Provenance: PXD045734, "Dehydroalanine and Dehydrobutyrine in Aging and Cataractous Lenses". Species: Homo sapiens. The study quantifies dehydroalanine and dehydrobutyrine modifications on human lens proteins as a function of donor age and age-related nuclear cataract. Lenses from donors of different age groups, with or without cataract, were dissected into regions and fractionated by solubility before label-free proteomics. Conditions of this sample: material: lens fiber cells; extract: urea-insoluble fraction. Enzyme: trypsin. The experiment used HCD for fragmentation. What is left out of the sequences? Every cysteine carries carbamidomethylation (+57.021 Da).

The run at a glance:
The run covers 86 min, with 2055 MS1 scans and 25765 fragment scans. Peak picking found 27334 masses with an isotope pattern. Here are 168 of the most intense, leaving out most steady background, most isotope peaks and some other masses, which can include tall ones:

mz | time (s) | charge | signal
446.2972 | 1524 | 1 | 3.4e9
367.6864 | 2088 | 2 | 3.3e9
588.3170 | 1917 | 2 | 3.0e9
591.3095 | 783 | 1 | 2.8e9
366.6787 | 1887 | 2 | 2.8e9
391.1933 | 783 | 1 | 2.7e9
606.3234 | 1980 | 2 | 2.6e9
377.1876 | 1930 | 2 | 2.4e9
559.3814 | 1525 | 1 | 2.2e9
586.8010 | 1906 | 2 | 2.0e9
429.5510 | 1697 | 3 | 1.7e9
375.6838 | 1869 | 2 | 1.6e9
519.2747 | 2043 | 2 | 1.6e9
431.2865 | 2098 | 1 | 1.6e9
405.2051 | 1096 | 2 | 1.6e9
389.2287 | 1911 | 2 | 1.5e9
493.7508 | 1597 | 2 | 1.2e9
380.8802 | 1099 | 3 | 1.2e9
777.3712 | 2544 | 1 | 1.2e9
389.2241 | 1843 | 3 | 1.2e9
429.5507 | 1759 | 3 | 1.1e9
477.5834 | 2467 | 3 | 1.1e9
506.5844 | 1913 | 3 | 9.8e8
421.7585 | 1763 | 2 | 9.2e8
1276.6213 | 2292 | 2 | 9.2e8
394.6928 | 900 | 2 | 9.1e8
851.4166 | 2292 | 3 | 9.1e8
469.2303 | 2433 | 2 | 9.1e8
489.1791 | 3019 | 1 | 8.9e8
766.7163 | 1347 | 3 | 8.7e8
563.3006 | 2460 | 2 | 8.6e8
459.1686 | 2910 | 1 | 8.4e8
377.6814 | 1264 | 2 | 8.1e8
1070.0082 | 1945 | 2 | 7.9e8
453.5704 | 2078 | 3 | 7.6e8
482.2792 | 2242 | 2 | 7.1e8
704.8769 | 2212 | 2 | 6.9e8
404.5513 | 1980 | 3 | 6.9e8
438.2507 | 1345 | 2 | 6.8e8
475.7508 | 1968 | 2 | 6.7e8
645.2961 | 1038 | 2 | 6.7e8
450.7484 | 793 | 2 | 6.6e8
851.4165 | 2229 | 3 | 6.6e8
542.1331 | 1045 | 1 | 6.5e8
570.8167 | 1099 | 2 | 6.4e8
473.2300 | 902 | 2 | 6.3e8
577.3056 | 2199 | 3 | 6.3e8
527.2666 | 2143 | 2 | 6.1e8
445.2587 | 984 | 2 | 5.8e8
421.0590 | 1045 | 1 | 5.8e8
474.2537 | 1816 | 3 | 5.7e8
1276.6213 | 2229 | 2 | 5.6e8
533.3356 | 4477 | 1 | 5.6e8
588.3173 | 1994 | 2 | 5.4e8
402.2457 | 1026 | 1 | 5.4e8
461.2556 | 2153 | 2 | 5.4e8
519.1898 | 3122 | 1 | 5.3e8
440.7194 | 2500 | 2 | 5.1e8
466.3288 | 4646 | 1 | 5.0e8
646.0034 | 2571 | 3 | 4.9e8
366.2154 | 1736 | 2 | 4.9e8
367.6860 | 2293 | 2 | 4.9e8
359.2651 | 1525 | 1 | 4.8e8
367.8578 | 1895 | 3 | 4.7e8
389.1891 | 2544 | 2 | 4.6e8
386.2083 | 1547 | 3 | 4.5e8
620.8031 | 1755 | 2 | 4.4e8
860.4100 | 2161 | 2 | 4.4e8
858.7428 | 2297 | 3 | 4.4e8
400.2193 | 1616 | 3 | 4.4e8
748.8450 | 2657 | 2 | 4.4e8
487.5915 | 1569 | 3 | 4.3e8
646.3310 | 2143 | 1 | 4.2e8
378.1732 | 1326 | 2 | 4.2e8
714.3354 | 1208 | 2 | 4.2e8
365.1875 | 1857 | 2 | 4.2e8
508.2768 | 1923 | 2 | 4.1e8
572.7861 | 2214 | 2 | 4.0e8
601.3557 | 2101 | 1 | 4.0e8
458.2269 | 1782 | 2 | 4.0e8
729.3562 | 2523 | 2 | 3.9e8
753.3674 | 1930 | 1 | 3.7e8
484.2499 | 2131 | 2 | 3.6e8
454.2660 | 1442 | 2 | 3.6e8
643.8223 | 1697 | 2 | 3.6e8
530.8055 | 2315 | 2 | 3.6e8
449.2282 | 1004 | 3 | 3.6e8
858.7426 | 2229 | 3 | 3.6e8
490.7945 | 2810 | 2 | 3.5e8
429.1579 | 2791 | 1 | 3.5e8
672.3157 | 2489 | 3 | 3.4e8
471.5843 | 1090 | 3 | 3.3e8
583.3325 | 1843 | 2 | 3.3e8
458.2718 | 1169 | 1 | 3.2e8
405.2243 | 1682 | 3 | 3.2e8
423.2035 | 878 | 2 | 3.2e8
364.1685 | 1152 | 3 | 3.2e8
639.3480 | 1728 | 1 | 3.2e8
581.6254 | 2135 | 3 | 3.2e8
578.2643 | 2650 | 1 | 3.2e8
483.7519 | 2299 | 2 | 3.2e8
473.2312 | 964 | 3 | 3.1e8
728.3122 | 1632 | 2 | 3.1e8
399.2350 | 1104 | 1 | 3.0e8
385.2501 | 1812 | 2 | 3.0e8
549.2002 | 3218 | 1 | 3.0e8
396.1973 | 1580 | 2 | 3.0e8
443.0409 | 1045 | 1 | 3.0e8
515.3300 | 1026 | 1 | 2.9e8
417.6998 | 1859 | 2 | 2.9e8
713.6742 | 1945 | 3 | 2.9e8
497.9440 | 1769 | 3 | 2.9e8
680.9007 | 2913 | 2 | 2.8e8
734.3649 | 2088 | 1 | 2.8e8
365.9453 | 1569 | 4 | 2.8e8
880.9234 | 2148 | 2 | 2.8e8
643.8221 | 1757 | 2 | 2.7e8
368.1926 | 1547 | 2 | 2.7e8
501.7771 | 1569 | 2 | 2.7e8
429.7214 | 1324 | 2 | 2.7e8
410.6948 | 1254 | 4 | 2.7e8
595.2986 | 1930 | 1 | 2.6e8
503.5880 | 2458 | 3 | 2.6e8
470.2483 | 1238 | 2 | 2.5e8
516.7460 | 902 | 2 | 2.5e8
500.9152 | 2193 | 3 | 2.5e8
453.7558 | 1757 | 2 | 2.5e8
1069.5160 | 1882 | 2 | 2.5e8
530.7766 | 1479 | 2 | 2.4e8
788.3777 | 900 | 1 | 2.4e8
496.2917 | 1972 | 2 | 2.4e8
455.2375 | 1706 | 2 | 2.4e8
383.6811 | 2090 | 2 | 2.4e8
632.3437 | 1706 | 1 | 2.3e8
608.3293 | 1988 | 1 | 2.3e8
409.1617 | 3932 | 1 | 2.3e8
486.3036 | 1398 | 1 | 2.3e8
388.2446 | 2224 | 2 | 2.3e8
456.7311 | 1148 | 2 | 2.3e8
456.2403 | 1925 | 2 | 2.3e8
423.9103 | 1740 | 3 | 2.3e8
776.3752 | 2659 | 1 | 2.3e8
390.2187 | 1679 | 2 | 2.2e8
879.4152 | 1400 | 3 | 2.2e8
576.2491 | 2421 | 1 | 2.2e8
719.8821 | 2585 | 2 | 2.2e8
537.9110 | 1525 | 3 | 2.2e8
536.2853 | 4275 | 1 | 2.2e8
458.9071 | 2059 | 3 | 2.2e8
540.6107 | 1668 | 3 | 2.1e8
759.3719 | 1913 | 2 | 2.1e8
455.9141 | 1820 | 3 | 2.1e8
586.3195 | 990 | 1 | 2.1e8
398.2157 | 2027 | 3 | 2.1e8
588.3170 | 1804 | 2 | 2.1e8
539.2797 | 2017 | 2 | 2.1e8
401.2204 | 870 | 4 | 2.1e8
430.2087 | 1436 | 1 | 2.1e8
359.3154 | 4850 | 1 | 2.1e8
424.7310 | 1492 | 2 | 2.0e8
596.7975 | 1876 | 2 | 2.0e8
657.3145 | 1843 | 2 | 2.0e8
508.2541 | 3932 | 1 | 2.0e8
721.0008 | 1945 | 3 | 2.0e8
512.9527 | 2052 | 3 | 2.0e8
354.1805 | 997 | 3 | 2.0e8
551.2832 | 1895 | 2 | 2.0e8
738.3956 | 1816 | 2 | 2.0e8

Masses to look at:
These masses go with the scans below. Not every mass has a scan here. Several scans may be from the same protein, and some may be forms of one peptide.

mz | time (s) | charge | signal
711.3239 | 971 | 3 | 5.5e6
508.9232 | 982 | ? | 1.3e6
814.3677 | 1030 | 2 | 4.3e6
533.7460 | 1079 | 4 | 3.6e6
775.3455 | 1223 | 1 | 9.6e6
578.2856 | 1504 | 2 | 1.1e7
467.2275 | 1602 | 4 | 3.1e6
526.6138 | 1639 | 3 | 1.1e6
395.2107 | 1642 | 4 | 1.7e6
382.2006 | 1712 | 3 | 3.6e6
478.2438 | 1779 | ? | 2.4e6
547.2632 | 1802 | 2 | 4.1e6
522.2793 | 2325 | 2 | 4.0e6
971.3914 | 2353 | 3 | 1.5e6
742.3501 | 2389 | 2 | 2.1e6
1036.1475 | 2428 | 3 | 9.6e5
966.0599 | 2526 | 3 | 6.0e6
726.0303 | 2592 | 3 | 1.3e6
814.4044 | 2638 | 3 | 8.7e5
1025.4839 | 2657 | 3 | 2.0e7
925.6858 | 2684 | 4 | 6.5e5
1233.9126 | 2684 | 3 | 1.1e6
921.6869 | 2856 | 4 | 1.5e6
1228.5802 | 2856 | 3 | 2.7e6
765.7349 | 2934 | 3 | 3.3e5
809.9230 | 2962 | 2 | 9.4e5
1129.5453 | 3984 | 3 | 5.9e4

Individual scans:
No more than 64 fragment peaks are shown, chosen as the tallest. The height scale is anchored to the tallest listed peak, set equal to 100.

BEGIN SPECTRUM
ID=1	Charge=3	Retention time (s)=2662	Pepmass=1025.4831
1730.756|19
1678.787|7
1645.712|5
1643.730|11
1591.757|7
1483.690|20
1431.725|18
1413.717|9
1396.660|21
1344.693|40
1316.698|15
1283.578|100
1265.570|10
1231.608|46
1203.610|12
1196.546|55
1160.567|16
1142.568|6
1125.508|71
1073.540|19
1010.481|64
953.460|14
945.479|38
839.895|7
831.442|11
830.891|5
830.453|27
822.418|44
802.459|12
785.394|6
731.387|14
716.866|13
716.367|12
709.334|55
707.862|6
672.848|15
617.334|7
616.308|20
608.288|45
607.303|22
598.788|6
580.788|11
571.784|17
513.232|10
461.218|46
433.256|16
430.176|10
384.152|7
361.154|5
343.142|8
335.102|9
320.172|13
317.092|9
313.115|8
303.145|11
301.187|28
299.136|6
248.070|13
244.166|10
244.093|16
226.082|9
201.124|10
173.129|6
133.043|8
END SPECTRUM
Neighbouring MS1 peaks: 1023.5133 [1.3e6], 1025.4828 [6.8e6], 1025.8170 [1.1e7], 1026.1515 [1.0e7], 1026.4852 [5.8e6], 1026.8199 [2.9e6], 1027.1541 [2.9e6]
Identified fragments: 244.166 [y2 +PK], 301.187 [y3 +G], 461.218 [y4 +C], 608.288 [y5 +F], 709.334 [y6 +T], 822.418 [y7 +L], 953.460 [y8 +M], 1010.481 [y9 +G], 1125.508 [y10 +D], 1196.546 [y11 +A], 1283.578 [y12 +S], 1396.660 [y13 +L], 1483.690 [y14 +S], 1643.730 [y15 +C], 1730.756 [y16 +S], 320.172 [b2 +YR], 433.256 [b3 +L], 731.387 [b6 +PSN], 830.453 [b7 +V], 945.479 [b8 +D], 1073.540 [b9 +Q], 1160.567 [b10 +S], 580.788 [b10^2+], 1231.608 [b11 +A], 616.308 [b11^2+], 1344.693 [b12 +L], 672.848 [b12^2+], 1431.725 [b13 +S], 716.367 [b13^2+], 1591.757 [b14 +C], 1678.787 [b15 +S], 839.895 [b15^2+], 1265.570 [y12-H2O], 303.145 [b2-NH3], 1142.568 [b10-H2O], 571.784 [b10-H2O^2+], 607.303 [b11-H2O^2+], 1413.717 [b13-H2O], 830.891 [b15-H2O^2+], 802.459 [a7], 1203.610 [a11], 1316.698 [a12], 173.129 [int(LS-CO)], 201.124 [int(LS)], 244.093 [int(DQ)], 248.070 [int(SC)], 299.136 [int(PSN)], 317.092 [int(SCS-H2O)], 335.102 [int(SCS)], 343.142 [int(LSC-H2O)], 361.154 [int(LSC)], 513.232 [int(PSNVD)], 133.043 [imm C(cam)], 716.866 [b13^2+ iso1]
Putative peptide: YRLPSNVDQSALSCSLSADGMLTFCGPK
Estimated probability: 99%
Protein: Alpha-crystallin A chain (CRYAA, P02489)

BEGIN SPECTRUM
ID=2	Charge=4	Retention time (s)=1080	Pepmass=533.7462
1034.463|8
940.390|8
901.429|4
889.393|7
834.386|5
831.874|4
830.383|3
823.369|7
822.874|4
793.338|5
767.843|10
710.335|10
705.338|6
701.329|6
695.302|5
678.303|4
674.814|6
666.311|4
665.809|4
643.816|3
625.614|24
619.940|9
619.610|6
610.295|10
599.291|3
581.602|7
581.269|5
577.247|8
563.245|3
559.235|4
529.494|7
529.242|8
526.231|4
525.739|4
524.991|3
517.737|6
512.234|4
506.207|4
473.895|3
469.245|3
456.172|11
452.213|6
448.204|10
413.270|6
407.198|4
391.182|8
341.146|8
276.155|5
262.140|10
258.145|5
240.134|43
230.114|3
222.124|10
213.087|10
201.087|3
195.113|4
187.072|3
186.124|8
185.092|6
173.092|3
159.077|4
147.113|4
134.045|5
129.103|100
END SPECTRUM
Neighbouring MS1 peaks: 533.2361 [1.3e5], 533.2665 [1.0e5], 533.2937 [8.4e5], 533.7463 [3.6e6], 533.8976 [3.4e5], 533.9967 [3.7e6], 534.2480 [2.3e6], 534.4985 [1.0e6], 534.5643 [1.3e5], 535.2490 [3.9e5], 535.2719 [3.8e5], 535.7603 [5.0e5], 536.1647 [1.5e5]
Identified fragments: 147.113 [y1 +K], 276.155 [y2 +E], 610.295 [y11^2+], 407.198 [y11^3+], 674.814 [y12^2+ +E], 619.610 [b18^3+], 129.103 [y1-H2O], 258.145 [y2-H2O], 665.809 [y12-H2O^2+], 185.092 [b4-NH3^2+], 529.242 [prec-H2O^4+], 529.494 [prec-NH3^4+], 619.940 [b18^3+ iso1], 666.311 [y12-H2O^2+ iso1]
Putative peptide: KAEGEPGDEGQ[+0.9840]LEDKGSQEK
Estimated probability: 20%
Competing matches: KAEGEPGDEGQLEDKGSQ[+0.9840]EK (prob. 15%)
The doubt is over which residue is modified.
Protein: Transcription elongation factor A protein-like 6 (TCEAL6, Q6IPX3), if the peptide is right

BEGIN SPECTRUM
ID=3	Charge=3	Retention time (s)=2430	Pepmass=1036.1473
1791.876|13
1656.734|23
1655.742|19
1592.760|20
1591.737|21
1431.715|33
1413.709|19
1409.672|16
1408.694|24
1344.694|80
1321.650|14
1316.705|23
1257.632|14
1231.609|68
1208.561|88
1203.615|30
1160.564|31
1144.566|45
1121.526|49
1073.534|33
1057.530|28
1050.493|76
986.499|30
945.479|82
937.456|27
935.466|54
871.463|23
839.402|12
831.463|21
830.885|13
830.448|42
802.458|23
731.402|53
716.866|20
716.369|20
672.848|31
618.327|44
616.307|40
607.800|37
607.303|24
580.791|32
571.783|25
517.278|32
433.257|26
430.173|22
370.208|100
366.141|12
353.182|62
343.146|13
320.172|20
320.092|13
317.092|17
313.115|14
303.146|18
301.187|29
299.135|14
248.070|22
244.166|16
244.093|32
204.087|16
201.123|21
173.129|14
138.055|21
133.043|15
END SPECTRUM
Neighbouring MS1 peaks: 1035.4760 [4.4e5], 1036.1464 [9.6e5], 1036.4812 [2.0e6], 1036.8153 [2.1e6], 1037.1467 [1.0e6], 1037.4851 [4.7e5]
Identified fragments: nothing assigned
Putative peptide: no peptide assigned

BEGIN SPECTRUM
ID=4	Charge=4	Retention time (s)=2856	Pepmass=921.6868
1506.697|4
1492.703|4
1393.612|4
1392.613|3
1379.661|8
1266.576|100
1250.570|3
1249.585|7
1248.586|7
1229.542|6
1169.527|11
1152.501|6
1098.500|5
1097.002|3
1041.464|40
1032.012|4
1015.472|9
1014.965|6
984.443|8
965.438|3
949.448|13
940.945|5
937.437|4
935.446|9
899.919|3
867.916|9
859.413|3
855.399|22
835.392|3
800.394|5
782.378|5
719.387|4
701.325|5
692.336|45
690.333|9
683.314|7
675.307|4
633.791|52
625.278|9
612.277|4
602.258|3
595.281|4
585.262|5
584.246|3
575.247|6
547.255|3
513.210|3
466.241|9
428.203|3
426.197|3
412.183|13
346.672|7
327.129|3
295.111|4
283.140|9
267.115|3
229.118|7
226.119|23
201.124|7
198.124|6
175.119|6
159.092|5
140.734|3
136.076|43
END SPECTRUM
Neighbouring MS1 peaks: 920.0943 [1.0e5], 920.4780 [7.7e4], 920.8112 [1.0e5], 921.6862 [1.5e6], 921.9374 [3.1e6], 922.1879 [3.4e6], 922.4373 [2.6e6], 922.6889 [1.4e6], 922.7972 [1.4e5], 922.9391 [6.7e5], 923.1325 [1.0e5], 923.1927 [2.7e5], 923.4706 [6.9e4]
Identified fragments: 175.119 [y1 +R], 466.241 [y3 +YQ], 595.281 [y4 +E], 692.336 [y5 +P], 346.672 [y5^2+], 855.399 [y6 +Y], 428.203 [y6^2+], 984.443 [y7 +E], 1041.464 [y8 +G], 1169.527 [y9 +Q], 585.262 [y9^2+], 1266.576 [y10 +P], 633.791 [y10^2+], 1379.661 [y11 +L], 690.333 [y11^2+], 229.118 [b2 +VE], 701.325 [b7], 800.394 [b8 +V], 867.916 [b16^2+], 949.448 [b17^2+ +Y], 1014.965 [b18^2+ +M], 675.307 [y5-NH3], 1152.501 [y9-NH3], 625.278 [y10-NH3^2+], 426.197 [b5-H2O], 612.277 [b6-H2O], 683.314 [b7-H2O], 782.378 [b8-H2O], 201.124 [a2], 198.124 [int(PQ-CO)], 226.119 [int(PQ)], 267.115 [int(YM-CO)], 283.140 [int(PQG)], 295.111 [int(YM)], 412.183 [int(PQGE)], 575.247 [int(PQGEY)], 136.076 [imm Y], 159.092 [imm W], 1015.472 [b18^2+ iso1]
Putative peptide: VEGGTWAVYERPNFAGYMYILPQGEYPEYQR
Estimated probability: 99%
Protein: Gamma-crystallin S (CRYGS, P22914)

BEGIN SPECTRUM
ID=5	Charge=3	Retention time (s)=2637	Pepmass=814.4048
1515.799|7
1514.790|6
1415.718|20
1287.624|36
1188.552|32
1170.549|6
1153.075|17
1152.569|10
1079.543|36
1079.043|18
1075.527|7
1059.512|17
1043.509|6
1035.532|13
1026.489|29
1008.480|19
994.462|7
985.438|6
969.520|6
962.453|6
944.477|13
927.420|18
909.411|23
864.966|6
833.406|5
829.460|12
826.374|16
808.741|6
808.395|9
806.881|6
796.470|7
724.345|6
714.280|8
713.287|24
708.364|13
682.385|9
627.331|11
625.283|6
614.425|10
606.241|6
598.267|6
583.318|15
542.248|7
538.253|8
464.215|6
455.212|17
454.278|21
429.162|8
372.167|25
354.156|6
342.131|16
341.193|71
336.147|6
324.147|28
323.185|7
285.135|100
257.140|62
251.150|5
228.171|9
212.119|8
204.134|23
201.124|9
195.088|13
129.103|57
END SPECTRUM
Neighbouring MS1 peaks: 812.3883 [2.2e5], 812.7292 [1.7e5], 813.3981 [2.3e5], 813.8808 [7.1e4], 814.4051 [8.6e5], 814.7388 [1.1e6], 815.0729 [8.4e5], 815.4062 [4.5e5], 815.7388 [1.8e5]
Identified fragments: 204.134 [y2 +GK], 341.193 [y3 +H], 454.278 [y4 +I], 583.318 [y5 +E], 682.385 [y6 +V], 829.460 [y7 +F], 944.477 [y8 +D], 1059.512 [y9 +D], 1188.552 [y10 +Q[+0.9840]], 1287.624 [y11 +V], 1415.718 [y12 +K], 708.364 [y12^2+], 1514.790 [y13 +V], 864.966 [y15^2+ +LT], 1035.532 [y18^2+ +PED], 1079.043 [y19^2+ +S], 1152.569 [y20^2+ +F], 285.135 [b2 +HF], 372.167 [b3 +S], 598.267 [b5 +PE], 713.287 [b6 +D], 826.374 [b7 +L], 927.420 [b8 +T], 464.215 [b8^2+], 1026.489 [b9 +V], 627.331 [b11^2+ +KV], 806.881 [b14^2+ +Q[+0.9840]DD], 994.462 [b17^2+ +FVE], 129.103 [y1-H2O], 323.185 [y3-H2O], 1170.549 [y10-H2O], 354.156 [b3-H2O], 909.411 [b8-H2O], 455.212 [b8-H2O^2+], 1008.480 [b9-H2O], 257.140 [a2], 808.395 [prec-H2O^3+], 195.088 [int(HG)], 201.124 [int(TV)], 228.171 [int(VK)], 251.150 [int(IH)], 342.131 [int(PED)], 429.162 [int(SPED)], 1079.543 [y19^2+ iso1], 1153.075 [y20^2+ iso1], 1515.799 [y13 iso1]
Putative peptide: HFSPEDLTVKVQ[+0.9840]DDFVEIHGK
Estimated probability: 99%
Protein: Alpha-crystallin A chain (CRYAA, P02489)

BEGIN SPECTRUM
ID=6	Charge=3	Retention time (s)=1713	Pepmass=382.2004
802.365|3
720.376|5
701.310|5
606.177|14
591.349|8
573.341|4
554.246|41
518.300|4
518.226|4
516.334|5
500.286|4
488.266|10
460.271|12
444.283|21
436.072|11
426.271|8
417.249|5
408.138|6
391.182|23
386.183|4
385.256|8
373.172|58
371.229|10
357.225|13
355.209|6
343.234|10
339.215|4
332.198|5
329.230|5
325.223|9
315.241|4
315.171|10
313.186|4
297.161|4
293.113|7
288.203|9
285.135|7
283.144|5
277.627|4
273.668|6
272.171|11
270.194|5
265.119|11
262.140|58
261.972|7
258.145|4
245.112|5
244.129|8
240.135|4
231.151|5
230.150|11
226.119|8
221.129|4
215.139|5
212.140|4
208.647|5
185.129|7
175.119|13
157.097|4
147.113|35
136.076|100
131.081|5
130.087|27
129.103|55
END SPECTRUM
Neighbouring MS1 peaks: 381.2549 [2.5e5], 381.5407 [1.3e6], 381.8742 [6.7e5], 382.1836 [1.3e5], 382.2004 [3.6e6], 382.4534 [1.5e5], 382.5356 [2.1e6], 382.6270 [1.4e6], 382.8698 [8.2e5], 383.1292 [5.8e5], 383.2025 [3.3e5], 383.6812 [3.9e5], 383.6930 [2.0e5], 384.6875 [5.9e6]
Identified fragments: 147.113 [y1 +K], 262.140 [y2 +D], 391.182 [y3 +E], 554.246 [y4 +Y], 277.627 [y4^2+], 701.310 [y5 +F], 802.365 [y6 +T], 230.150 [b2 +TK], 343.234 [b3 +I], 444.283 [b4 +T], 591.349 [b5 +F], 129.103 [y1-H2O], 130.087 [y1-NH3], 244.129 [y2-H2O], 245.112 [y2-NH3], 373.172 [y3-H2O], 212.140 [b2-H2O], 325.223 [b3-H2O], 426.271 [b4-H2O], 573.341 [b5-H2O], 315.241 [a3], 215.139 [int(IT)], 265.119 [int(YE-CO)], 293.113 [int(YE)], 408.138 [int(YED)], 136.076 [imm Y]
Putative peptide: TKITFYEDK
Estimated probability: 99%
Protein: Gamma-crystallin S (CRYGS, P22914)

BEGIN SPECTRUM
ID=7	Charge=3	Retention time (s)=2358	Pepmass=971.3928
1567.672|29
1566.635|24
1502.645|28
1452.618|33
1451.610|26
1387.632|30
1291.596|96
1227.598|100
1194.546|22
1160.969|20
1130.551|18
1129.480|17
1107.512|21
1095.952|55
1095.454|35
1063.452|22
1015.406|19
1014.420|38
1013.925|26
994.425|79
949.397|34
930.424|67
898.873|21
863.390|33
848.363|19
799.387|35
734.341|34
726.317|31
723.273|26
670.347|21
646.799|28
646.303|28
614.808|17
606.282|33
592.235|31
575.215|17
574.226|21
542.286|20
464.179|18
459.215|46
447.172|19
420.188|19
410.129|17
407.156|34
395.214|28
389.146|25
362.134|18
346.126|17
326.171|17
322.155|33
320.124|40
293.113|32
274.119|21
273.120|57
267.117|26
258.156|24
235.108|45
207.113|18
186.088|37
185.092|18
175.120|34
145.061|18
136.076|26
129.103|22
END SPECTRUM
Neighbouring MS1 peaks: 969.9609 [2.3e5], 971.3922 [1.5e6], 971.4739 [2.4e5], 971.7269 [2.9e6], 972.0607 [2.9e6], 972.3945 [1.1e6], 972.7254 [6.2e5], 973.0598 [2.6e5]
Identified fragments: 175.120 [y1 +R], 322.155 [y2 +M[+15.9949]], 459.215 [y3 +H], 606.282 [y4 +F], 734.341 [y5 +Q], 863.390 [y6 +E], 994.425 [y7 +M], 1107.512 [y8 +I], 1194.546 [y9 +S], 1291.596 [y10 +P], 646.303 [y10^2+], 1451.610 [y11 +C], 726.317 [y11^2+], 1566.635 [y12 +D], 848.363 [y13^2+ +E], 898.873 [y14^2+ +T], 949.397 [y15^2+ +T], 1013.925 [y16^2+ +E], 1095.454 [y17^2+ +Y], 1160.969 [y18^2+ +M], 320.124 [b3 +GDF], 407.156 [b4 +S], 464.179 [b5 +G], 592.235 [b6 +Q], 723.273 [b7 +M], 258.156 [y2-CH4SO], 395.214 [y3-CH4SO], 542.286 [y4-CH4SO], 670.347 [y5-CH4SO], 799.387 [y6-CH4SO], 930.424 [y7-CH4SO], 1227.598 [y10-CH4SO], 1387.632 [y11-CH4SO], 1502.645 [y12-CH4SO], 1063.452 [y17-CH4SO^2+], 389.146 [b4-H2O], 574.226 [b6-H2O], 575.215 [b6-NH3], 145.061 [a2], 185.092 [int(PS)], 186.088 [int(GQ)], 207.113 [int(FS-CO)], 235.108 [int(FS)], 273.120 [int(SGQ)], 293.113 [int(YE)], 346.126 [int(TED)], 420.188 [int(FSGQ)], 447.172 [int(TTED)], 136.076 [imm Y], 646.799 [y10^2+ iso1], 1014.420 [y16^2+ iso1], 1095.952 [y17^2+ iso1], 1452.618 [y11 iso1]
Putative peptide: GDFSGQMYETTEDCPSIMEQFHM[+15.9949]R
Estimated probability: 99%
Protein: Gamma-crystallin S (CRYGS, P22914)

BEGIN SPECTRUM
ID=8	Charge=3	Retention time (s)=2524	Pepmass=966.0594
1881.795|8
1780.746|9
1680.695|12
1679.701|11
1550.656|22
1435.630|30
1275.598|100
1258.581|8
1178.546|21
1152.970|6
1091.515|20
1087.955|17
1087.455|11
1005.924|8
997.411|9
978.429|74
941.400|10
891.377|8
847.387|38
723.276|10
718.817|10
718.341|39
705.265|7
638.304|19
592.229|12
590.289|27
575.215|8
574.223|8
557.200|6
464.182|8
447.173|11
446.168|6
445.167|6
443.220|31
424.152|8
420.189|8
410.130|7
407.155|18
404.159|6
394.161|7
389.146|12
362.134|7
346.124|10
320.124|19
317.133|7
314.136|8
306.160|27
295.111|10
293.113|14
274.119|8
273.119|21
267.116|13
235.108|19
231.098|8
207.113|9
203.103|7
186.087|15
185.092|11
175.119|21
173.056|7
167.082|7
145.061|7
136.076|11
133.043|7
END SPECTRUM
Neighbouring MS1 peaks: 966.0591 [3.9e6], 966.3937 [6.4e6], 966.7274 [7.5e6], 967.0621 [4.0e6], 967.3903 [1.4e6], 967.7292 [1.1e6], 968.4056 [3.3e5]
Against scan 7, the neutral mass is about 16.00 Da lighter. Shared peaks include scan 7's b3, b4, b5, b7 and y1. Moved by the same mass: scan 7's y2 to 306.160, y3 to 443.220, y4 to 590.289, y5 to 718.341, y6 to 847.387.
Identified fragments: 175.119 [y1 +R], 306.160 [y2 +M], 443.220 [y3 +H], 590.289 [y4 +F], 718.341 [y5 +Q], 847.387 [y6 +E], 978.429 [y7 +M], 1091.515 [y8 +I], 1178.546 [y9 +S], 1275.598 [y10 +P], 638.304 [y10^2+], 1435.630 [y11 +C], 1550.656 [y12 +D], 1679.701 [y13 +E], 1780.746 [y14 +T], 1881.795 [y15 +T], 941.400 [y15^2+], 1005.924 [y16^2+ +E], 1087.455 [y17^2+ +Y], 1152.970 [y18^2+ +M], 173.056 [b2 +GD], 320.124 [b3 +F], 407.155 [b4 +S], 464.182 [b5 +G], 723.276 [b7 +QM], 1258.581 [y10-NH3], 997.411 [y16-NH3^2+], 389.146 [b4-H2O], 446.168 [b5-H2O], 574.223 [b6-H2O], 575.215 [b6-NH3], 705.265 [b7-H2O], 145.061 [a2], 167.082 [int(PS-H2O)], 185.092 [int(PS)], 186.087 [int(GQ)], 203.103 [int(TT)], 207.113 [int(FS-CO)], 231.098 [int(ET)], 235.108 [int(FS)], 267.116 [int(MY-CO)], 273.119 [int(SGQ)], 293.113 [int(YE)], 295.111 [int(MY)], 346.124 [int(TED)], 394.161 [int(YET)], 404.159 [int(SGQM)], 420.189 [int(FSGQ)], 424.152 [int(MYE)], 447.173 [int(TTED)], 133.043 [imm C(cam)], 136.076 [imm Y], 1087.955 [y17^2+ iso1], 1680.695 [y13 iso1]
Putative peptide: GDFSGQMYETTEDCPSIMEQFHMR
Estimated probability: 99%
Protein: Gamma-crystallin S (CRYGS, P22914)

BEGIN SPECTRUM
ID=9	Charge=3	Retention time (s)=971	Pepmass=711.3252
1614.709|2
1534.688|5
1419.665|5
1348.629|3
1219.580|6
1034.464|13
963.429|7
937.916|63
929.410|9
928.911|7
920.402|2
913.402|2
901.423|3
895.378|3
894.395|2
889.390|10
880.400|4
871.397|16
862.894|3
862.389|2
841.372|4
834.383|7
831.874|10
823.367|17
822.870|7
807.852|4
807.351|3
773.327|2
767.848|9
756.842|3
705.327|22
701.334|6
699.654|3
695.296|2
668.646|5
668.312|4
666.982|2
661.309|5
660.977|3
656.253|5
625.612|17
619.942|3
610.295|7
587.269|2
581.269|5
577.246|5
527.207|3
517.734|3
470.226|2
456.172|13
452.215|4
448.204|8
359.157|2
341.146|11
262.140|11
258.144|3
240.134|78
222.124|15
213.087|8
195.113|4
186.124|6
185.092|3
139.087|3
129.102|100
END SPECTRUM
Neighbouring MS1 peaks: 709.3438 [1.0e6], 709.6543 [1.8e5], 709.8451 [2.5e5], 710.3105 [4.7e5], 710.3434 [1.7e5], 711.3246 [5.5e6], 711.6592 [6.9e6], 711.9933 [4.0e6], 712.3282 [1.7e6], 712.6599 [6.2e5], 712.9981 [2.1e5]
Identified fragments: nothing assigned
Putative peptide: no confident match

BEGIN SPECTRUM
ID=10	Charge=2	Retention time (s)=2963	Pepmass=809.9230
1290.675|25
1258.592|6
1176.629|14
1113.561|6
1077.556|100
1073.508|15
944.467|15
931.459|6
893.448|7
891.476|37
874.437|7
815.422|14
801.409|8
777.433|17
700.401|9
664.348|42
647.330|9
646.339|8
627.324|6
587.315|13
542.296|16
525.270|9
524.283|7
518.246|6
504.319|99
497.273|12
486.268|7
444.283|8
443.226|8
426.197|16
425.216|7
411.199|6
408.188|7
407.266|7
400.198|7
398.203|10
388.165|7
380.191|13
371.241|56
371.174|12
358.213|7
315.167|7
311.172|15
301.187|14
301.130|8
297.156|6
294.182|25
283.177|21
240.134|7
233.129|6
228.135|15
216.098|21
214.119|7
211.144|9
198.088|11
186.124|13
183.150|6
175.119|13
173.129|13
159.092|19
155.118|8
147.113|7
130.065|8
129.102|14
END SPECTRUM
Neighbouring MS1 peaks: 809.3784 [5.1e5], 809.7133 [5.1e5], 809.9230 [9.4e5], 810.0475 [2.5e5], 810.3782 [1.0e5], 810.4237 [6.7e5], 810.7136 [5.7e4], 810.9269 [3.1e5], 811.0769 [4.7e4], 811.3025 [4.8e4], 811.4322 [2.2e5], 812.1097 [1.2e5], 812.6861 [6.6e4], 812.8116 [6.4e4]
Identified fragments: 147.113 [y1 +K], 294.182 [y2 +F], 407.266 [y3 +L], 504.319 [y4 +P], 664.348 [y5 +C], 777.433 [y6 +I], 891.476 [y7 +N], 1077.556 [y8 +W], 1176.629 [y9 +V], 1290.675 [y10 +N], 216.098 [b3 +AGS], 443.226 [b5 +IN], 542.296 [b6 +V], 129.102 [y1-H2O], 198.088 [b3-H2O], 311.172 [b4-H2O], 425.216 [b5-H2O], 426.197 [b5-NH3], 524.283 [b6-H2O], 525.270 [b6-NH3], 801.409 [prec-NH3^2+], 183.150 [int(PL-CO)], 186.124 [int(NV-CO)], 211.144 [int(PL)], 214.119 [int(NV)], 228.135 [int(IN)], 297.156 [int(SIN-H2O)], 301.130 [int(WN)], 315.167 [int(SIN)], 358.213 [int(PLF)], 371.174 [int(ICP)], 388.165 [int(NIC)], 400.198 [int(NVW)], 518.246 [int(CPLF)], 159.092 [imm W]
Putative peptide: AGSINVWNICPLFK
Estimated probability: 99%
Protein: Sodium- and chloride-dependent creatine transporter 1 (SLC6A8, P48029)
Another precursor seems to contribute: KASAFNSWFENAEEDLTDPVR/3 at m/z 809.38, with 175.119 [y1], 371.241 [y3], 486.268 [y4], 587.315 [y5], 700.401 [y6], 815.422 [y7], 944.467 [y8], 1073.508 [y9], 1258.592 [y11]

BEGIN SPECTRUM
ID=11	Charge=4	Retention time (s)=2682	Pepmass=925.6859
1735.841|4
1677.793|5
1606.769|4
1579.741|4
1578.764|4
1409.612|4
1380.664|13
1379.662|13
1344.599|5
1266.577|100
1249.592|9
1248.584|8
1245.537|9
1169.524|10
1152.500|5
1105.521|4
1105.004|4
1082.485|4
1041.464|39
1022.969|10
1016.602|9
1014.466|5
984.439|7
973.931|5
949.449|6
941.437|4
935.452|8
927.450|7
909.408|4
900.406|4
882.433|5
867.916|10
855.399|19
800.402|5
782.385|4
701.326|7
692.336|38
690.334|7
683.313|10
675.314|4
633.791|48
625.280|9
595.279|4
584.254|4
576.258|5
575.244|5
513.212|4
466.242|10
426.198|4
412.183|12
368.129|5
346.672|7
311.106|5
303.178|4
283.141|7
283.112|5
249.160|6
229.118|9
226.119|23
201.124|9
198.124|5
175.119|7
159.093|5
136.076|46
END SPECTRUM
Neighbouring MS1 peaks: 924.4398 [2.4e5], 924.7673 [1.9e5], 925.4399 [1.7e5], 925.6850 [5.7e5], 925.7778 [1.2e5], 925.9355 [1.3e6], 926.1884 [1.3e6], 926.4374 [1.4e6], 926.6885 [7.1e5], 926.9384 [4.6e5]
Compared with scan 4, this peptide measures about 16.00 Da heavier. Recurring here: that scan's y6, y7, y8, y9, y10, y10^2+, y11 and y11^2+. Moved by the same mass, divided by the ion's charge: that scan's b18^2+ to 1022.969.
Identified fragments: 175.119 [y1 +R], 303.178 [y2 +Q], 466.242 [y3 +Y], 595.279 [y4 +E], 692.336 [y5 +P], 346.672 [y5^2+], 855.399 [y6 +Y], 984.439 [y7 +E], 1041.464 [y8 +G], 1169.524 [y9 +Q], 1266.577 [y10 +P], 633.791 [y10^2+], 1379.662 [y11 +L], 690.334 [y11^2+], 229.118 [b2 +VE], 701.326 [b7], 800.402 [b8 +V], 1606.769 [b14], 1677.793 [b15 +A], 867.916 [b16^2+ +G], 949.449 [b17^2+ +Y], 1022.969 [b18^2+ +M[+15.9949]], 675.314 [y5-NH3], 1152.500 [y9-NH3], 576.258 [y9-H2O^2+], 625.280 [y10-NH3^2+], 426.198 [b5-H2O], 683.313 [b7-H2O], 782.385 [b8-H2O], 201.124 [a2], 1578.764 [a14], 198.124 [int(PQ-CO)], 226.119 [int(PQ)], 283.112 [int(YM[+15.9949]-CO)], 283.141 [int(PQG)], 311.106 [int(YM[+15.9949])], 368.129 [int(GYM[+15.9949])], 412.183 [int(PQGE)], 575.244 [int(PQGEY)], 136.076 [imm Y], 159.093 [imm W], 1380.664 [y11 iso1]
Putative peptide: VEGGTWAVYERPNFAGYM[+15.9949]YILPQGEYPEYQR
Estimated probability: 99%
Protein: Gamma-crystallin S (CRYGS, P22914)

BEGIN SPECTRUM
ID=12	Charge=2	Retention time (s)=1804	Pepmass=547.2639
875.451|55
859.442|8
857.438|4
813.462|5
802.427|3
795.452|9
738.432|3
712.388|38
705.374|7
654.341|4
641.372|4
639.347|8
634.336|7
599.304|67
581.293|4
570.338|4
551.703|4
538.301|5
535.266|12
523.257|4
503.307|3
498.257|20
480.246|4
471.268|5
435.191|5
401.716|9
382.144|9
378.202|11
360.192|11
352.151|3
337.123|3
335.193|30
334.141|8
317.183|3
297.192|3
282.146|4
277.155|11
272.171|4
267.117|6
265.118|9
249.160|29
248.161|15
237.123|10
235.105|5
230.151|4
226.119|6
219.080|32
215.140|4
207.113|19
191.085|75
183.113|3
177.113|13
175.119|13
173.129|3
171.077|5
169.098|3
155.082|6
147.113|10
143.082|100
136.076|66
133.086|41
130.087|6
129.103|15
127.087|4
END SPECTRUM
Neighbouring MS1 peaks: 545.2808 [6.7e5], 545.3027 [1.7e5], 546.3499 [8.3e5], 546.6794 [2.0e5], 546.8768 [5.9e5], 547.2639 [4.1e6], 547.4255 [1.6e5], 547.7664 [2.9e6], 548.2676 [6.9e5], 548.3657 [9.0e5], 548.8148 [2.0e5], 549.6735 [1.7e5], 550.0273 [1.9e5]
Identified fragments: 147.113 [y1 +K], 248.161 [y2 +T], 335.193 [y3 +S], 498.257 [y4 +Y], 599.304 [y5 +T], 712.388 [y6 +I], 875.451 [y7 +Y], 219.080 [b2 +SM], 382.144 [b3 +Y], 129.103 [y1-H2O], 130.087 [y1-NH3], 230.151 [y2-H2O], 317.183 [y3-H2O], 480.246 [y4-H2O], 581.293 [y5-H2O], 857.438 [y7-H2O], 191.085 [a2], 215.140 [int(IT)], 237.123 [int(TY-CO)], 249.160 [int(YI-CO)], 265.118 [int(TY)], 277.155 [int(YI)], 334.141 [int(TYS-H2O)], 352.151 [int(TYS)], 360.192 [int(YIT-H2O)], 378.202 [int(YIT)], 136.076 [imm Y]
Putative peptide: SMYITYSTK
Estimated probability: 99%
Protein: Thiamine transporter 2 (SLC19A3, Q9BZV2)

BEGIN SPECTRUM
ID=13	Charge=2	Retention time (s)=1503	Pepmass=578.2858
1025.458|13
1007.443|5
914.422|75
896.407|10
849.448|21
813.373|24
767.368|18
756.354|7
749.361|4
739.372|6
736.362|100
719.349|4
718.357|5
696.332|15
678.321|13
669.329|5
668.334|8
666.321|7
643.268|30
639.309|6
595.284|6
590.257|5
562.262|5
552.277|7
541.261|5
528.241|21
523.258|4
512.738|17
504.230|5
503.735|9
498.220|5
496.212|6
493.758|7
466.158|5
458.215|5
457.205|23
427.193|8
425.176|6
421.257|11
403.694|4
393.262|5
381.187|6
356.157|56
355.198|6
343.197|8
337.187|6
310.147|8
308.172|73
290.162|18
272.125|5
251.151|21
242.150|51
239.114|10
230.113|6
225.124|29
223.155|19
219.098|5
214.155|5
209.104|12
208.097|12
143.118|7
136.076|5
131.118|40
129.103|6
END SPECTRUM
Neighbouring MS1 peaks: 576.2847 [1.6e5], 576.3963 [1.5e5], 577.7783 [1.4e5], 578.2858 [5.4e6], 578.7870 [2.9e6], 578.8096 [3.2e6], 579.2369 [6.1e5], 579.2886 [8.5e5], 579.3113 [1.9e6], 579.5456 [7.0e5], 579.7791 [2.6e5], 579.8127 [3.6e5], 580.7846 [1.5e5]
Identified fragments: 219.098 [y2 +AE], 356.157 [y3 +H], 457.205 [y4 +T], 528.241 [y5 +A], 643.268 [y6 +D], 756.354 [y7 +L], 813.373 [y8 +G], 914.422 [y9 +T], 242.150 [b2 +IQ], 343.197 [b3 +T], 896.407 [y9-H2O], 1025.458 [y10-NH3], 512.738 [y10-H2O^2+], 225.124 [b2-NH3], 214.155 [a2], 381.187 [int(ATHA)], 425.176 [int(DATH)]
Putative peptide: IQTGLDATHAE
Estimated probability: 99%
Protein: Alpha-crystallin A chain (CRYAA, P02489)

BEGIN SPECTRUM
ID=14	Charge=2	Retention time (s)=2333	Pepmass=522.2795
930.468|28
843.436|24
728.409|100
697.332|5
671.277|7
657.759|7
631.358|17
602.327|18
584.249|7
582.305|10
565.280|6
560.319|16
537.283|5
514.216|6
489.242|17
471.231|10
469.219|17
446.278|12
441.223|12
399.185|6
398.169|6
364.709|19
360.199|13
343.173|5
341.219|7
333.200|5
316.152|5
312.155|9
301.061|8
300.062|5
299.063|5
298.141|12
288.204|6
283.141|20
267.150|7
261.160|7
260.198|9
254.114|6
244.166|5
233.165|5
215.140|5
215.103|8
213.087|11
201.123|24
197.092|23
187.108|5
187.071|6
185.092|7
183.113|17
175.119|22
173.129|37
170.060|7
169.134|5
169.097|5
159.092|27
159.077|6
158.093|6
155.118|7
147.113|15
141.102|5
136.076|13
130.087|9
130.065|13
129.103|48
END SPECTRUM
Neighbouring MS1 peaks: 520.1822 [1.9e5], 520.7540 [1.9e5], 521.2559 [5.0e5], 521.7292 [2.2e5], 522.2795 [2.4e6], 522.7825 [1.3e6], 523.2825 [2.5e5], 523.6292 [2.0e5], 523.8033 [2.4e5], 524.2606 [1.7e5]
Identified fragments: 147.113 [y1 +K], 260.198 [y2 +L], 446.278 [y3 +W], 560.319 [y4 +N], 631.358 [y5 +A], 728.409 [y6 +P], 364.709 [y6^2+], 843.436 [y7 +D], 930.468 [y8 +S], 201.123 [b2 +LS], 316.152 [b3 +D], 129.103 [y1-H2O], 130.087 [y1-NH3], 183.113 [b2-H2O], 298.141 [b3-H2O], 173.129 [a2], 141.102 [int(PA-CO)], 169.097 [int(PA)], 185.092 [int(DP-CO)], 213.087 [int(DP)], 283.141 [int(PAN)], 398.169 [int(DPAN)], 469.219 [int(PANW)], 582.305 [int(PANWL)], 159.092 [imm W]
Putative peptide: LSDPANWLK
Estimated probability: 99%
Protein: Cadherin-2 (CDH2, P19022)

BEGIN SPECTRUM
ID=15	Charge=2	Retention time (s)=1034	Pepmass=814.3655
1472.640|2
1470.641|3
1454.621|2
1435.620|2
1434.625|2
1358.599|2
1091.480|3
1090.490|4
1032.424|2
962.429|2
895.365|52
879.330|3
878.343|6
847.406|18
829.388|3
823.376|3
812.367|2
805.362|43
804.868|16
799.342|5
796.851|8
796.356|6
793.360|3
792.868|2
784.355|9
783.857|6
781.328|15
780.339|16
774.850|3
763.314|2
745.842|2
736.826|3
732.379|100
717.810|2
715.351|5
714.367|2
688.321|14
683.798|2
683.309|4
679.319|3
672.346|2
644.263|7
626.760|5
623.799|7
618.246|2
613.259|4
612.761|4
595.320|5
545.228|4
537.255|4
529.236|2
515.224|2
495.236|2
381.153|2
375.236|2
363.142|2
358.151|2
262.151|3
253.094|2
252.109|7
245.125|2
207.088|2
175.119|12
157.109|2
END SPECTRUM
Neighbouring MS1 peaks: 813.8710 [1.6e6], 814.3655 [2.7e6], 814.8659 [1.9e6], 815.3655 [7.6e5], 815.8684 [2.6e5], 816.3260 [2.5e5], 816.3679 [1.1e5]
Identified fragments: 175.119 [y1 +R], 262.151 [y2 +S], 375.236 [y3 +I], 595.320 [y5 +GY], 732.379 [y6 +H], 847.406 [y7 +D], 962.429 [y8 +D], 1090.490 [y9 +Q], 623.799 [y10^2+ +R], 688.321 [y11^2+ +E], 252.109 [b2 +HN], 381.153 [b3 +E], 537.255 [b4 +R], 780.339 [b6 +QD], 895.365 [b7 +D], 1032.424 [b8 +H], 545.228 [b9^2+ +G], 626.760 [b10^2+ +Y], 157.109 [y1-H2O], 245.125 [y2-NH3], 714.367 [y6-H2O], 715.351 [y6-NH3], 829.388 [y7-H2O], 1358.599 [y11-NH3], 679.319 [y11-H2O^2+], 1472.640 [y12-NH3], 736.826 [y12-NH3^2+], 363.142 [b3-H2O], 763.314 [b6-NH3], 878.343 [b7-NH3], 618.246 [b10-NH3^2+], 1434.625 [b12-H2O], 717.810 [b12-H2O^2+], 804.868 [prec-H2O^2+], 805.362 [prec-NH3^2+], 253.094 [int(DH)], 358.151 [int(HGY)], 515.224 [int(RQDD)], 529.236 [int(ERQD)], 1435.620 [b12-H2O iso1]
Putative peptide: HNERQDDHGYISR as its M+1 isotope
Estimated probability: 90%
Protein: Alpha-crystallin A chain (CRYAA, P02489)

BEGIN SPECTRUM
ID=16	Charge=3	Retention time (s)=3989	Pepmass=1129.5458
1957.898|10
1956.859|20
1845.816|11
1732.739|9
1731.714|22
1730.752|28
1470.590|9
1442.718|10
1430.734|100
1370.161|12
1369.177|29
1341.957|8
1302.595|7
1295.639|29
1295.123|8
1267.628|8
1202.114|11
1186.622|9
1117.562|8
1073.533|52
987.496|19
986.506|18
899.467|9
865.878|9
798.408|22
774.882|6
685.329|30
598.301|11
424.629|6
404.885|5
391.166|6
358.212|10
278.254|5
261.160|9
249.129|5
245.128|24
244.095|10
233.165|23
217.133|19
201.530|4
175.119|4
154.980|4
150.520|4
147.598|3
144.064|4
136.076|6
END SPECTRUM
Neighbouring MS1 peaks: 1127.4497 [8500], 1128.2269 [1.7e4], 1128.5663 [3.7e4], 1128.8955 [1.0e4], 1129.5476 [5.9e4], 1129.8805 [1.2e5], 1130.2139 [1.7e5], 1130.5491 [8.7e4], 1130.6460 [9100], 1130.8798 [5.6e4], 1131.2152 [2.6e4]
Identified fragments: 175.119 [y1 +R], 598.301 [y4 +PYY], 685.329 [y5 +S], 798.408 [y6 +I], 899.467 [y7 +T], 986.506 [y8 +S], 1073.533 [y9 +S], 1186.622 [y10 +L], 1430.734 [y12 +PF], 1202.114 [y20^2+], 1295.123 [y22^2+ +GE], 261.160 [b2 +LF], 1730.752 [b14], 233.165 [a2], 217.133 [int(PF-CO)], 244.095 [int(DQ)], 245.128 [int(PF)], 358.212 [int(LPF)], 391.166 [int(FDQ)], 136.076 [imm Y]
Putative peptide: LFDQFFGEGLFEYDLLPFLSSTISPYYR with a sodium ion in place of a proton (+21.982 Da) (unlocalised)
Estimated probability: 40%
Protein: Alpha-crystallin A chain (CRYAA, P02489), if the peptide is right

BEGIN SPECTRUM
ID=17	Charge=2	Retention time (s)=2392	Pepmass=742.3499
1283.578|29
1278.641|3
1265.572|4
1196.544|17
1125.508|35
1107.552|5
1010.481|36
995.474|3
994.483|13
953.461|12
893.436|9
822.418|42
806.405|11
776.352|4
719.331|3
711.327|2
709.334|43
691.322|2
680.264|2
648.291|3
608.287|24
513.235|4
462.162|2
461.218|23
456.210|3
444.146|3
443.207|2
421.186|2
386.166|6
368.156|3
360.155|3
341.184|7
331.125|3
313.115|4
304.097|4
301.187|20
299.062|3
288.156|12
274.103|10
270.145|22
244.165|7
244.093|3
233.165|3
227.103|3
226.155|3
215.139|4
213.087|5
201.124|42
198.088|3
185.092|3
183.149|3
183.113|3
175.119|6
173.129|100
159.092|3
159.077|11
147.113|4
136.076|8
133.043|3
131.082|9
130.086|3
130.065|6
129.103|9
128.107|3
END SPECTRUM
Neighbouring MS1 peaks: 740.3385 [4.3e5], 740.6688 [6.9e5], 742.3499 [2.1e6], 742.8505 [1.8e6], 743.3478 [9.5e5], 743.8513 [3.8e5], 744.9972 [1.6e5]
Relative to scan 1, this peptide measures about 1590.74 Da lighter. The peaks in common include that scan's y5, y6, y7, y8, y9, y10, y11 and y12.
Identified fragments: 147.113 [y1 +K], 244.165 [y2 +P], 301.187 [y3 +G], 461.218 [y4 +C], 608.287 [y5 +F], 709.334 [y6 +T], 822.418 [y7 +L], 953.461 [y8 +M], 1010.481 [y9 +G], 1125.508 [y10 +D], 1196.544 [y11 +A], 1283.578 [y12 +S], 201.124 [b2 +SL], 288.156 [b3 +S], 129.103 [y1-H2O], 130.086 [y1-NH3], 226.155 [y2-H2O], 443.207 [y4-H2O], 691.322 [y6-H2O], 1265.572 [y12-H2O], 183.113 [b2-H2O], 270.145 [b3-H2O], 341.184 [b4-H2O], 456.210 [b5-H2O], 513.235 [b6-H2O], 173.129 [a2], 131.082 [int(SA-CO)], 159.077 [int(SA)], 215.139 [int(LT)], 244.093 [int(ADG)], 274.103 [int(SAD)], 304.097 [int(DGM)], 331.125 [int(SADG)], 133.043 [imm C(cam)]
Putative peptide: SLSADGMLTFCGPK
Estimated probability: 99%
Protein: Alpha-crystallin A chain (CRYAA, P02489)

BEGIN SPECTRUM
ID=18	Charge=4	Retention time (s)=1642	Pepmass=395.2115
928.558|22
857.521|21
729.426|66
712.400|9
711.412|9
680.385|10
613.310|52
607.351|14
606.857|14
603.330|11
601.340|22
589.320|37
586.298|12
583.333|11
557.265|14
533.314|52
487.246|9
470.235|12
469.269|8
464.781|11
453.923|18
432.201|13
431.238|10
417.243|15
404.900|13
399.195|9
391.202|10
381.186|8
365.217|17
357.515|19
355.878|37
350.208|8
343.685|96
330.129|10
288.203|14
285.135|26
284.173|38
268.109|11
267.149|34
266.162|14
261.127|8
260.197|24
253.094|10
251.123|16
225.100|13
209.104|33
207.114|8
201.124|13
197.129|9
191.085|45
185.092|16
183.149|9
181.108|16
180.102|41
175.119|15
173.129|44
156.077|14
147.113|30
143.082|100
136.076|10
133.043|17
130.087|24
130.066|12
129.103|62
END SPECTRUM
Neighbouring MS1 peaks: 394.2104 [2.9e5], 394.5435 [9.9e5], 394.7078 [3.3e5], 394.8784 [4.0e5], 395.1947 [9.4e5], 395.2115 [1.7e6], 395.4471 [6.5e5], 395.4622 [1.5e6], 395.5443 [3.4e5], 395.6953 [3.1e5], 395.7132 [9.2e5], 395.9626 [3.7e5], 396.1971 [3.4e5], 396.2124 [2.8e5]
Identified fragments: 147.113 [y1 +K], 260.197 [y2 +I], 729.426 [y6], 365.217 [y6^2+], 857.521 [y7 +K], 928.558 [y8 +A], 464.781 [y8^2+], 533.314 [y9^2+ +H], 355.878 [y9^3+], 404.900 [y10^3+ +F], 680.385 [y11^2+ +F], 453.923 [y11^3+], 129.103 [y1-H2O], 130.087 [y1-NH3], 711.412 [y6-H2O], 712.400 [y6-NH3], 586.298 [b10-H2O^2+], 191.085 [a2], 432.201 [int(FFH)], 470.235 [int(PSRE)]
Putative peptide: SMFFHAKPSREIK
Estimated probability: 99%
Protein: Thiamine transporter 2 (SLC19A3, Q9BZV2)

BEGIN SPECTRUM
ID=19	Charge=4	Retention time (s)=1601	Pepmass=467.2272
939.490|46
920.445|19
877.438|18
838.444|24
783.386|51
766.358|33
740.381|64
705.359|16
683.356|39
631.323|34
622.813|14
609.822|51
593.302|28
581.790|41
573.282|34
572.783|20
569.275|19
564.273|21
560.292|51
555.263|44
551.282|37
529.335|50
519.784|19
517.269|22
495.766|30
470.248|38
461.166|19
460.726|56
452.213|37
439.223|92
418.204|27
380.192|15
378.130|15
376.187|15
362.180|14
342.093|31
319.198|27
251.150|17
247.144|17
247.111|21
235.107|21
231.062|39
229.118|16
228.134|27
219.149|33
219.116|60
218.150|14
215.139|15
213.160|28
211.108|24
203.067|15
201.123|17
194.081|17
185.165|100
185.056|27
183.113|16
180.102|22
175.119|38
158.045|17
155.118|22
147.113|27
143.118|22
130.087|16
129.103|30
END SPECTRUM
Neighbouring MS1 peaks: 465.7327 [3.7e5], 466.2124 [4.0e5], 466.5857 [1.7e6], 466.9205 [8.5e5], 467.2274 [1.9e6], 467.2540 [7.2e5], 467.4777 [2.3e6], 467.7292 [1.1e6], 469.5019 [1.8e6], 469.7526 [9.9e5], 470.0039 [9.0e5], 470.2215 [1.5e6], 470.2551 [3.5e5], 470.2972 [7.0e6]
Identified fragments: 175.119 [y1 +R], 418.204 [y3 +NE], 555.263 [y4 +H], 783.386 [y6 +GK[+43.0058]], 920.445 [y7 +H], 460.726 [y7^2+], 517.269 [y8^2+ +I], 581.790 [y9^2+ +E], 631.323 [y10^2+ +V], 228.134 [b2 +VQ], 766.358 [y6-NH3], 452.213 [y7-NH3^2+], 572.783 [y9-H2O^2+], 573.282 [y9-NH3^2+], 622.813 [y10-NH3^2+], 211.108 [b2-NH3], 362.180 [int(EIH-H2O)], 376.187 [int(FVE)], 378.130 [int(DDF)], 380.192 [int(EIH)]
Putative peptide: VQDDFVEIHGK[+43.0058]HNER
Estimated probability: 80%
Protein: Alpha-crystallin A chain (CRYAA, P02489), if the peptide is right

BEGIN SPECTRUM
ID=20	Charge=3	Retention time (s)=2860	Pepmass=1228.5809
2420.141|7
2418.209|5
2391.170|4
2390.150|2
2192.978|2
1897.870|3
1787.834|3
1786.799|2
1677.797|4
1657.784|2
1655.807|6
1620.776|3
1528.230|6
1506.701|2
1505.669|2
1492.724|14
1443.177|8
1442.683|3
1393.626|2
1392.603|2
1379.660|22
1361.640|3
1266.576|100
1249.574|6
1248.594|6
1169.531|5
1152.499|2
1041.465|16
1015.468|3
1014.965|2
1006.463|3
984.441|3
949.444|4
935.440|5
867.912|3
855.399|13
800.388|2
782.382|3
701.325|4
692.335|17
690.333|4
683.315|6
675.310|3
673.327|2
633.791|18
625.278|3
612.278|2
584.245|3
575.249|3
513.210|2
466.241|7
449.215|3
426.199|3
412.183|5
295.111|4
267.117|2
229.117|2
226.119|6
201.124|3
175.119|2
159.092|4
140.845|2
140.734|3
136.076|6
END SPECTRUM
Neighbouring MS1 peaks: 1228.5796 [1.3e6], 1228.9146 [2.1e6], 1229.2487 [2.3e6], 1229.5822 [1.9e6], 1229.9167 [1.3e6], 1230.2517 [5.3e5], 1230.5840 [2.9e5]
The same neutral mass as scan 4, at another charge and at about the same time. Shared peaks include that scan's y6, y7, y8, y9, y10, y10^2+, y11 and y11^2+.
Identified fragments: 175.119 [y1 +R], 466.241 [y3 +YQ], 692.335 [y5 +PE], 855.399 [y6 +Y], 984.441 [y7 +E], 1041.465 [y8 +G], 1169.531 [y9 +Q], 1266.576 [y10 +P], 633.791 [y10^2+], 1379.660 [y11 +L], 690.333 [y11^2+], 1492.724 [y12 +I], 1655.807 [y13 +Y], 1442.683 [y23^2+], 1620.776 [y26^2+ +WAV], 229.117 [b2 +VE], 701.325 [b7], 800.388 [b8 +V], 1248.594 [b11 +YER], 673.327 [b12^2+ +P], 1677.797 [b15 +NFA], 867.912 [b16^2+ +G], 1897.870 [b17 +Y], 949.444 [b17^2+], 1014.965 [b18^2+ +M], 449.215 [y3-NH3], 675.310 [y5-NH3], 1152.499 [y9-NH3], 625.278 [y10-NH3^2+], 1361.640 [y11-H2O], 426.199 [b5-H2O], 612.278 [b6-H2O], 683.315 [b7-H2O], 782.382 [b8-H2O], 1006.463 [b18-NH3^2+], 201.124 [a2], 226.119 [int(PQ)], 267.117 [int(YM-CO)], 295.111 [int(YM)], 412.183 [int(PQGE)], 575.249 [int(PQGEY)], 136.076 [imm Y], 159.092 [imm W], 1015.468 [b18^2+ iso1], 1443.177 [y23^2+ iso1]
Putative peptide: VEGGTWAVYERPNFAGYMYILPQGEYPEYQR
Estimated probability: 99%
Protein: Gamma-crystallin S (CRYGS, P22914)

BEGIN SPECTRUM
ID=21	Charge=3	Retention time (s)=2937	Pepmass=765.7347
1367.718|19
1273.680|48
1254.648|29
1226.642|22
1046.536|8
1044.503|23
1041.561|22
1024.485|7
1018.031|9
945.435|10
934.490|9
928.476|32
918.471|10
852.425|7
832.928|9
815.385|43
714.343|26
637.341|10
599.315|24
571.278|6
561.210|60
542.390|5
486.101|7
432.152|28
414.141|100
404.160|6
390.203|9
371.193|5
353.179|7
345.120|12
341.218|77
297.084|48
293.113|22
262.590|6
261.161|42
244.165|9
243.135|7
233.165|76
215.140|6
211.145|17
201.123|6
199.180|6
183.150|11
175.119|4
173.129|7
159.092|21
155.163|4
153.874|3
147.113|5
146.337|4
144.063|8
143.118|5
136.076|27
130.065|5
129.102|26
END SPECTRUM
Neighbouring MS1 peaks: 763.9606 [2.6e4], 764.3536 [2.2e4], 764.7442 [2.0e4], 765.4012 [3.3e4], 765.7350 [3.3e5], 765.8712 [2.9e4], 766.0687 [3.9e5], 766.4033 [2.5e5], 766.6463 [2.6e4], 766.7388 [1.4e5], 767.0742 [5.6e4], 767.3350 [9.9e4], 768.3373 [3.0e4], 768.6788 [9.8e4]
Identified fragments: 147.113 [y1 +K], 244.165 [y2 +P], 341.218 [y3 +P], 599.315 [y6 +SGN], 714.343 [y7 +D], 815.385 [y8 +T], 928.476 [y9 +I], 1041.561 [y10 +I], 832.928 [y15^2+], 1018.031 [y19^2+], 261.161 [b2 +FL], 390.203 [b3 +E], 945.435 [b8], 1044.503 [b9 +V], 1254.648 [b11 +PI], 1367.718 [b12 +I], 129.102 [y1-H2O], 233.165 [a2], 1226.642 [a11], 183.150 [int(PI-CO)], 211.145 [int(PI)], 215.140 [int(IT)], 243.135 [int(LE)], 371.193 [int(LEAG)], 136.076 [imm Y]
Putative peptide: FLEAGIYEVPIIITDSGNPPK with a sodium ion in place of a proton (+21.982 Da); the site is not settled
Estimated probability: 90%
Protein: Cadherin-2 (CDH2, P19022)

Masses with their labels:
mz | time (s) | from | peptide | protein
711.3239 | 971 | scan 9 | unknown | -
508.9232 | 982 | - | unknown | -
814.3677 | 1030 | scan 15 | HNERQDDHGYISR as its M+1 isotope | CRYAA
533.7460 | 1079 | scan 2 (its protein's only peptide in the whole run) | KAEGEPGDEGQ[+0.9840]LEDKGSQEK (only a guess) | TCEAL6, if the peptide is right (rests on one peptide)
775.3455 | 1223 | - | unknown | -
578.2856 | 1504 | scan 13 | IQTGLDATHAE | CRYAA
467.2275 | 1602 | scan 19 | VQDDFVEIHGK[+43.0058]HNER (uncertain) | CRYAA, if the peptide is right
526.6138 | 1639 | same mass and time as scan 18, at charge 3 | SMFFHAKPSREIK | SLC19A3
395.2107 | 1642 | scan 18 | SMFFHAKPSREIK | SLC19A3
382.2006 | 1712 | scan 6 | TKITFYEDK | CRYGS
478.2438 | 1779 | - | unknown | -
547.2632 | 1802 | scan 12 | SMYITYSTK | SLC19A3
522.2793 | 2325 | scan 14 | LSDPANWLK | CDH2
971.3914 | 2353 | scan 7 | GDFSGQMYETTEDCPSIMEQFHM[+15.9949]R | CRYGS
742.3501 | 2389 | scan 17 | SLSADGMLTFCGPK | CRYAA
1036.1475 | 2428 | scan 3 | unknown | -
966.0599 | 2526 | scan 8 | GDFSGQMYETTEDCPSIMEQFHMR | CRYGS
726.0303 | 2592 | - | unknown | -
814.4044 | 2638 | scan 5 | HFSPEDLTVKVQ[+0.9840]DDFVEIHGK | CRYAA
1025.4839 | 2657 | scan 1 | YRLPSNVDQSALSCSLSADGMLTFCGPK | CRYAA
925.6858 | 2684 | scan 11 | VEGGTWAVYERPNFAGYM[+15.9949]YILPQGEYPEYQR | CRYGS
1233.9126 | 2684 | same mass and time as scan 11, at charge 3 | VEGGTWAVYERPNFAGYM[+15.9949]YILPQGEYPEYQR | CRYGS
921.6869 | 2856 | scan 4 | VEGGTWAVYERPNFAGYMYILPQGEYPEYQR | CRYGS
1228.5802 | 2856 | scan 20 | VEGGTWAVYERPNFAGYMYILPQGEYPEYQR | CRYGS
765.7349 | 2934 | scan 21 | FLEAGIYEVPIIITDSGNPPK, carrying a sodium ion in place of a proton (+21.982 Da) at an undetermined site | CDH2
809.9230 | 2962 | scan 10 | AGSINVWNICPLFK | SLC6A8
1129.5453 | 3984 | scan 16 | LFDQFFGEGLFEYDLLPFLSSTISPYYR and a sodium ion in place of a proton (+21.982 Da), position not fixed by the fragments (only a guess) | CRYAA, if the peptide is right

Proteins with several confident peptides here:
- Scans 1, 5, 13, 15 and 17: 5 peptides of Alpha-crystallin A chain (CRYAA, P02489). These scans cover residues 79-112 and 118-156 of its 173 residues. Scans 16 and 19 may belong here too.
- Scans 4, 6, 7, 8, 11 and 20: 3 peptides of Gamma-crystallin S (CRYGS, P22914). These scans cover residues 6-14, 42-72 and 102-125 of its 178 residues.
- Scans 12 and 18: 2 peptides of Thiamine transporter 2 (SLC19A3, Q9BZV2). These scans cover residues 196-208 and 457-465 of its 496 residues.
- Scans 14 and 21: 2 peptides of Cadherin-2 (CDH2, P19022). These scans cover residues 537-545 and 670-690 of its 906 residues.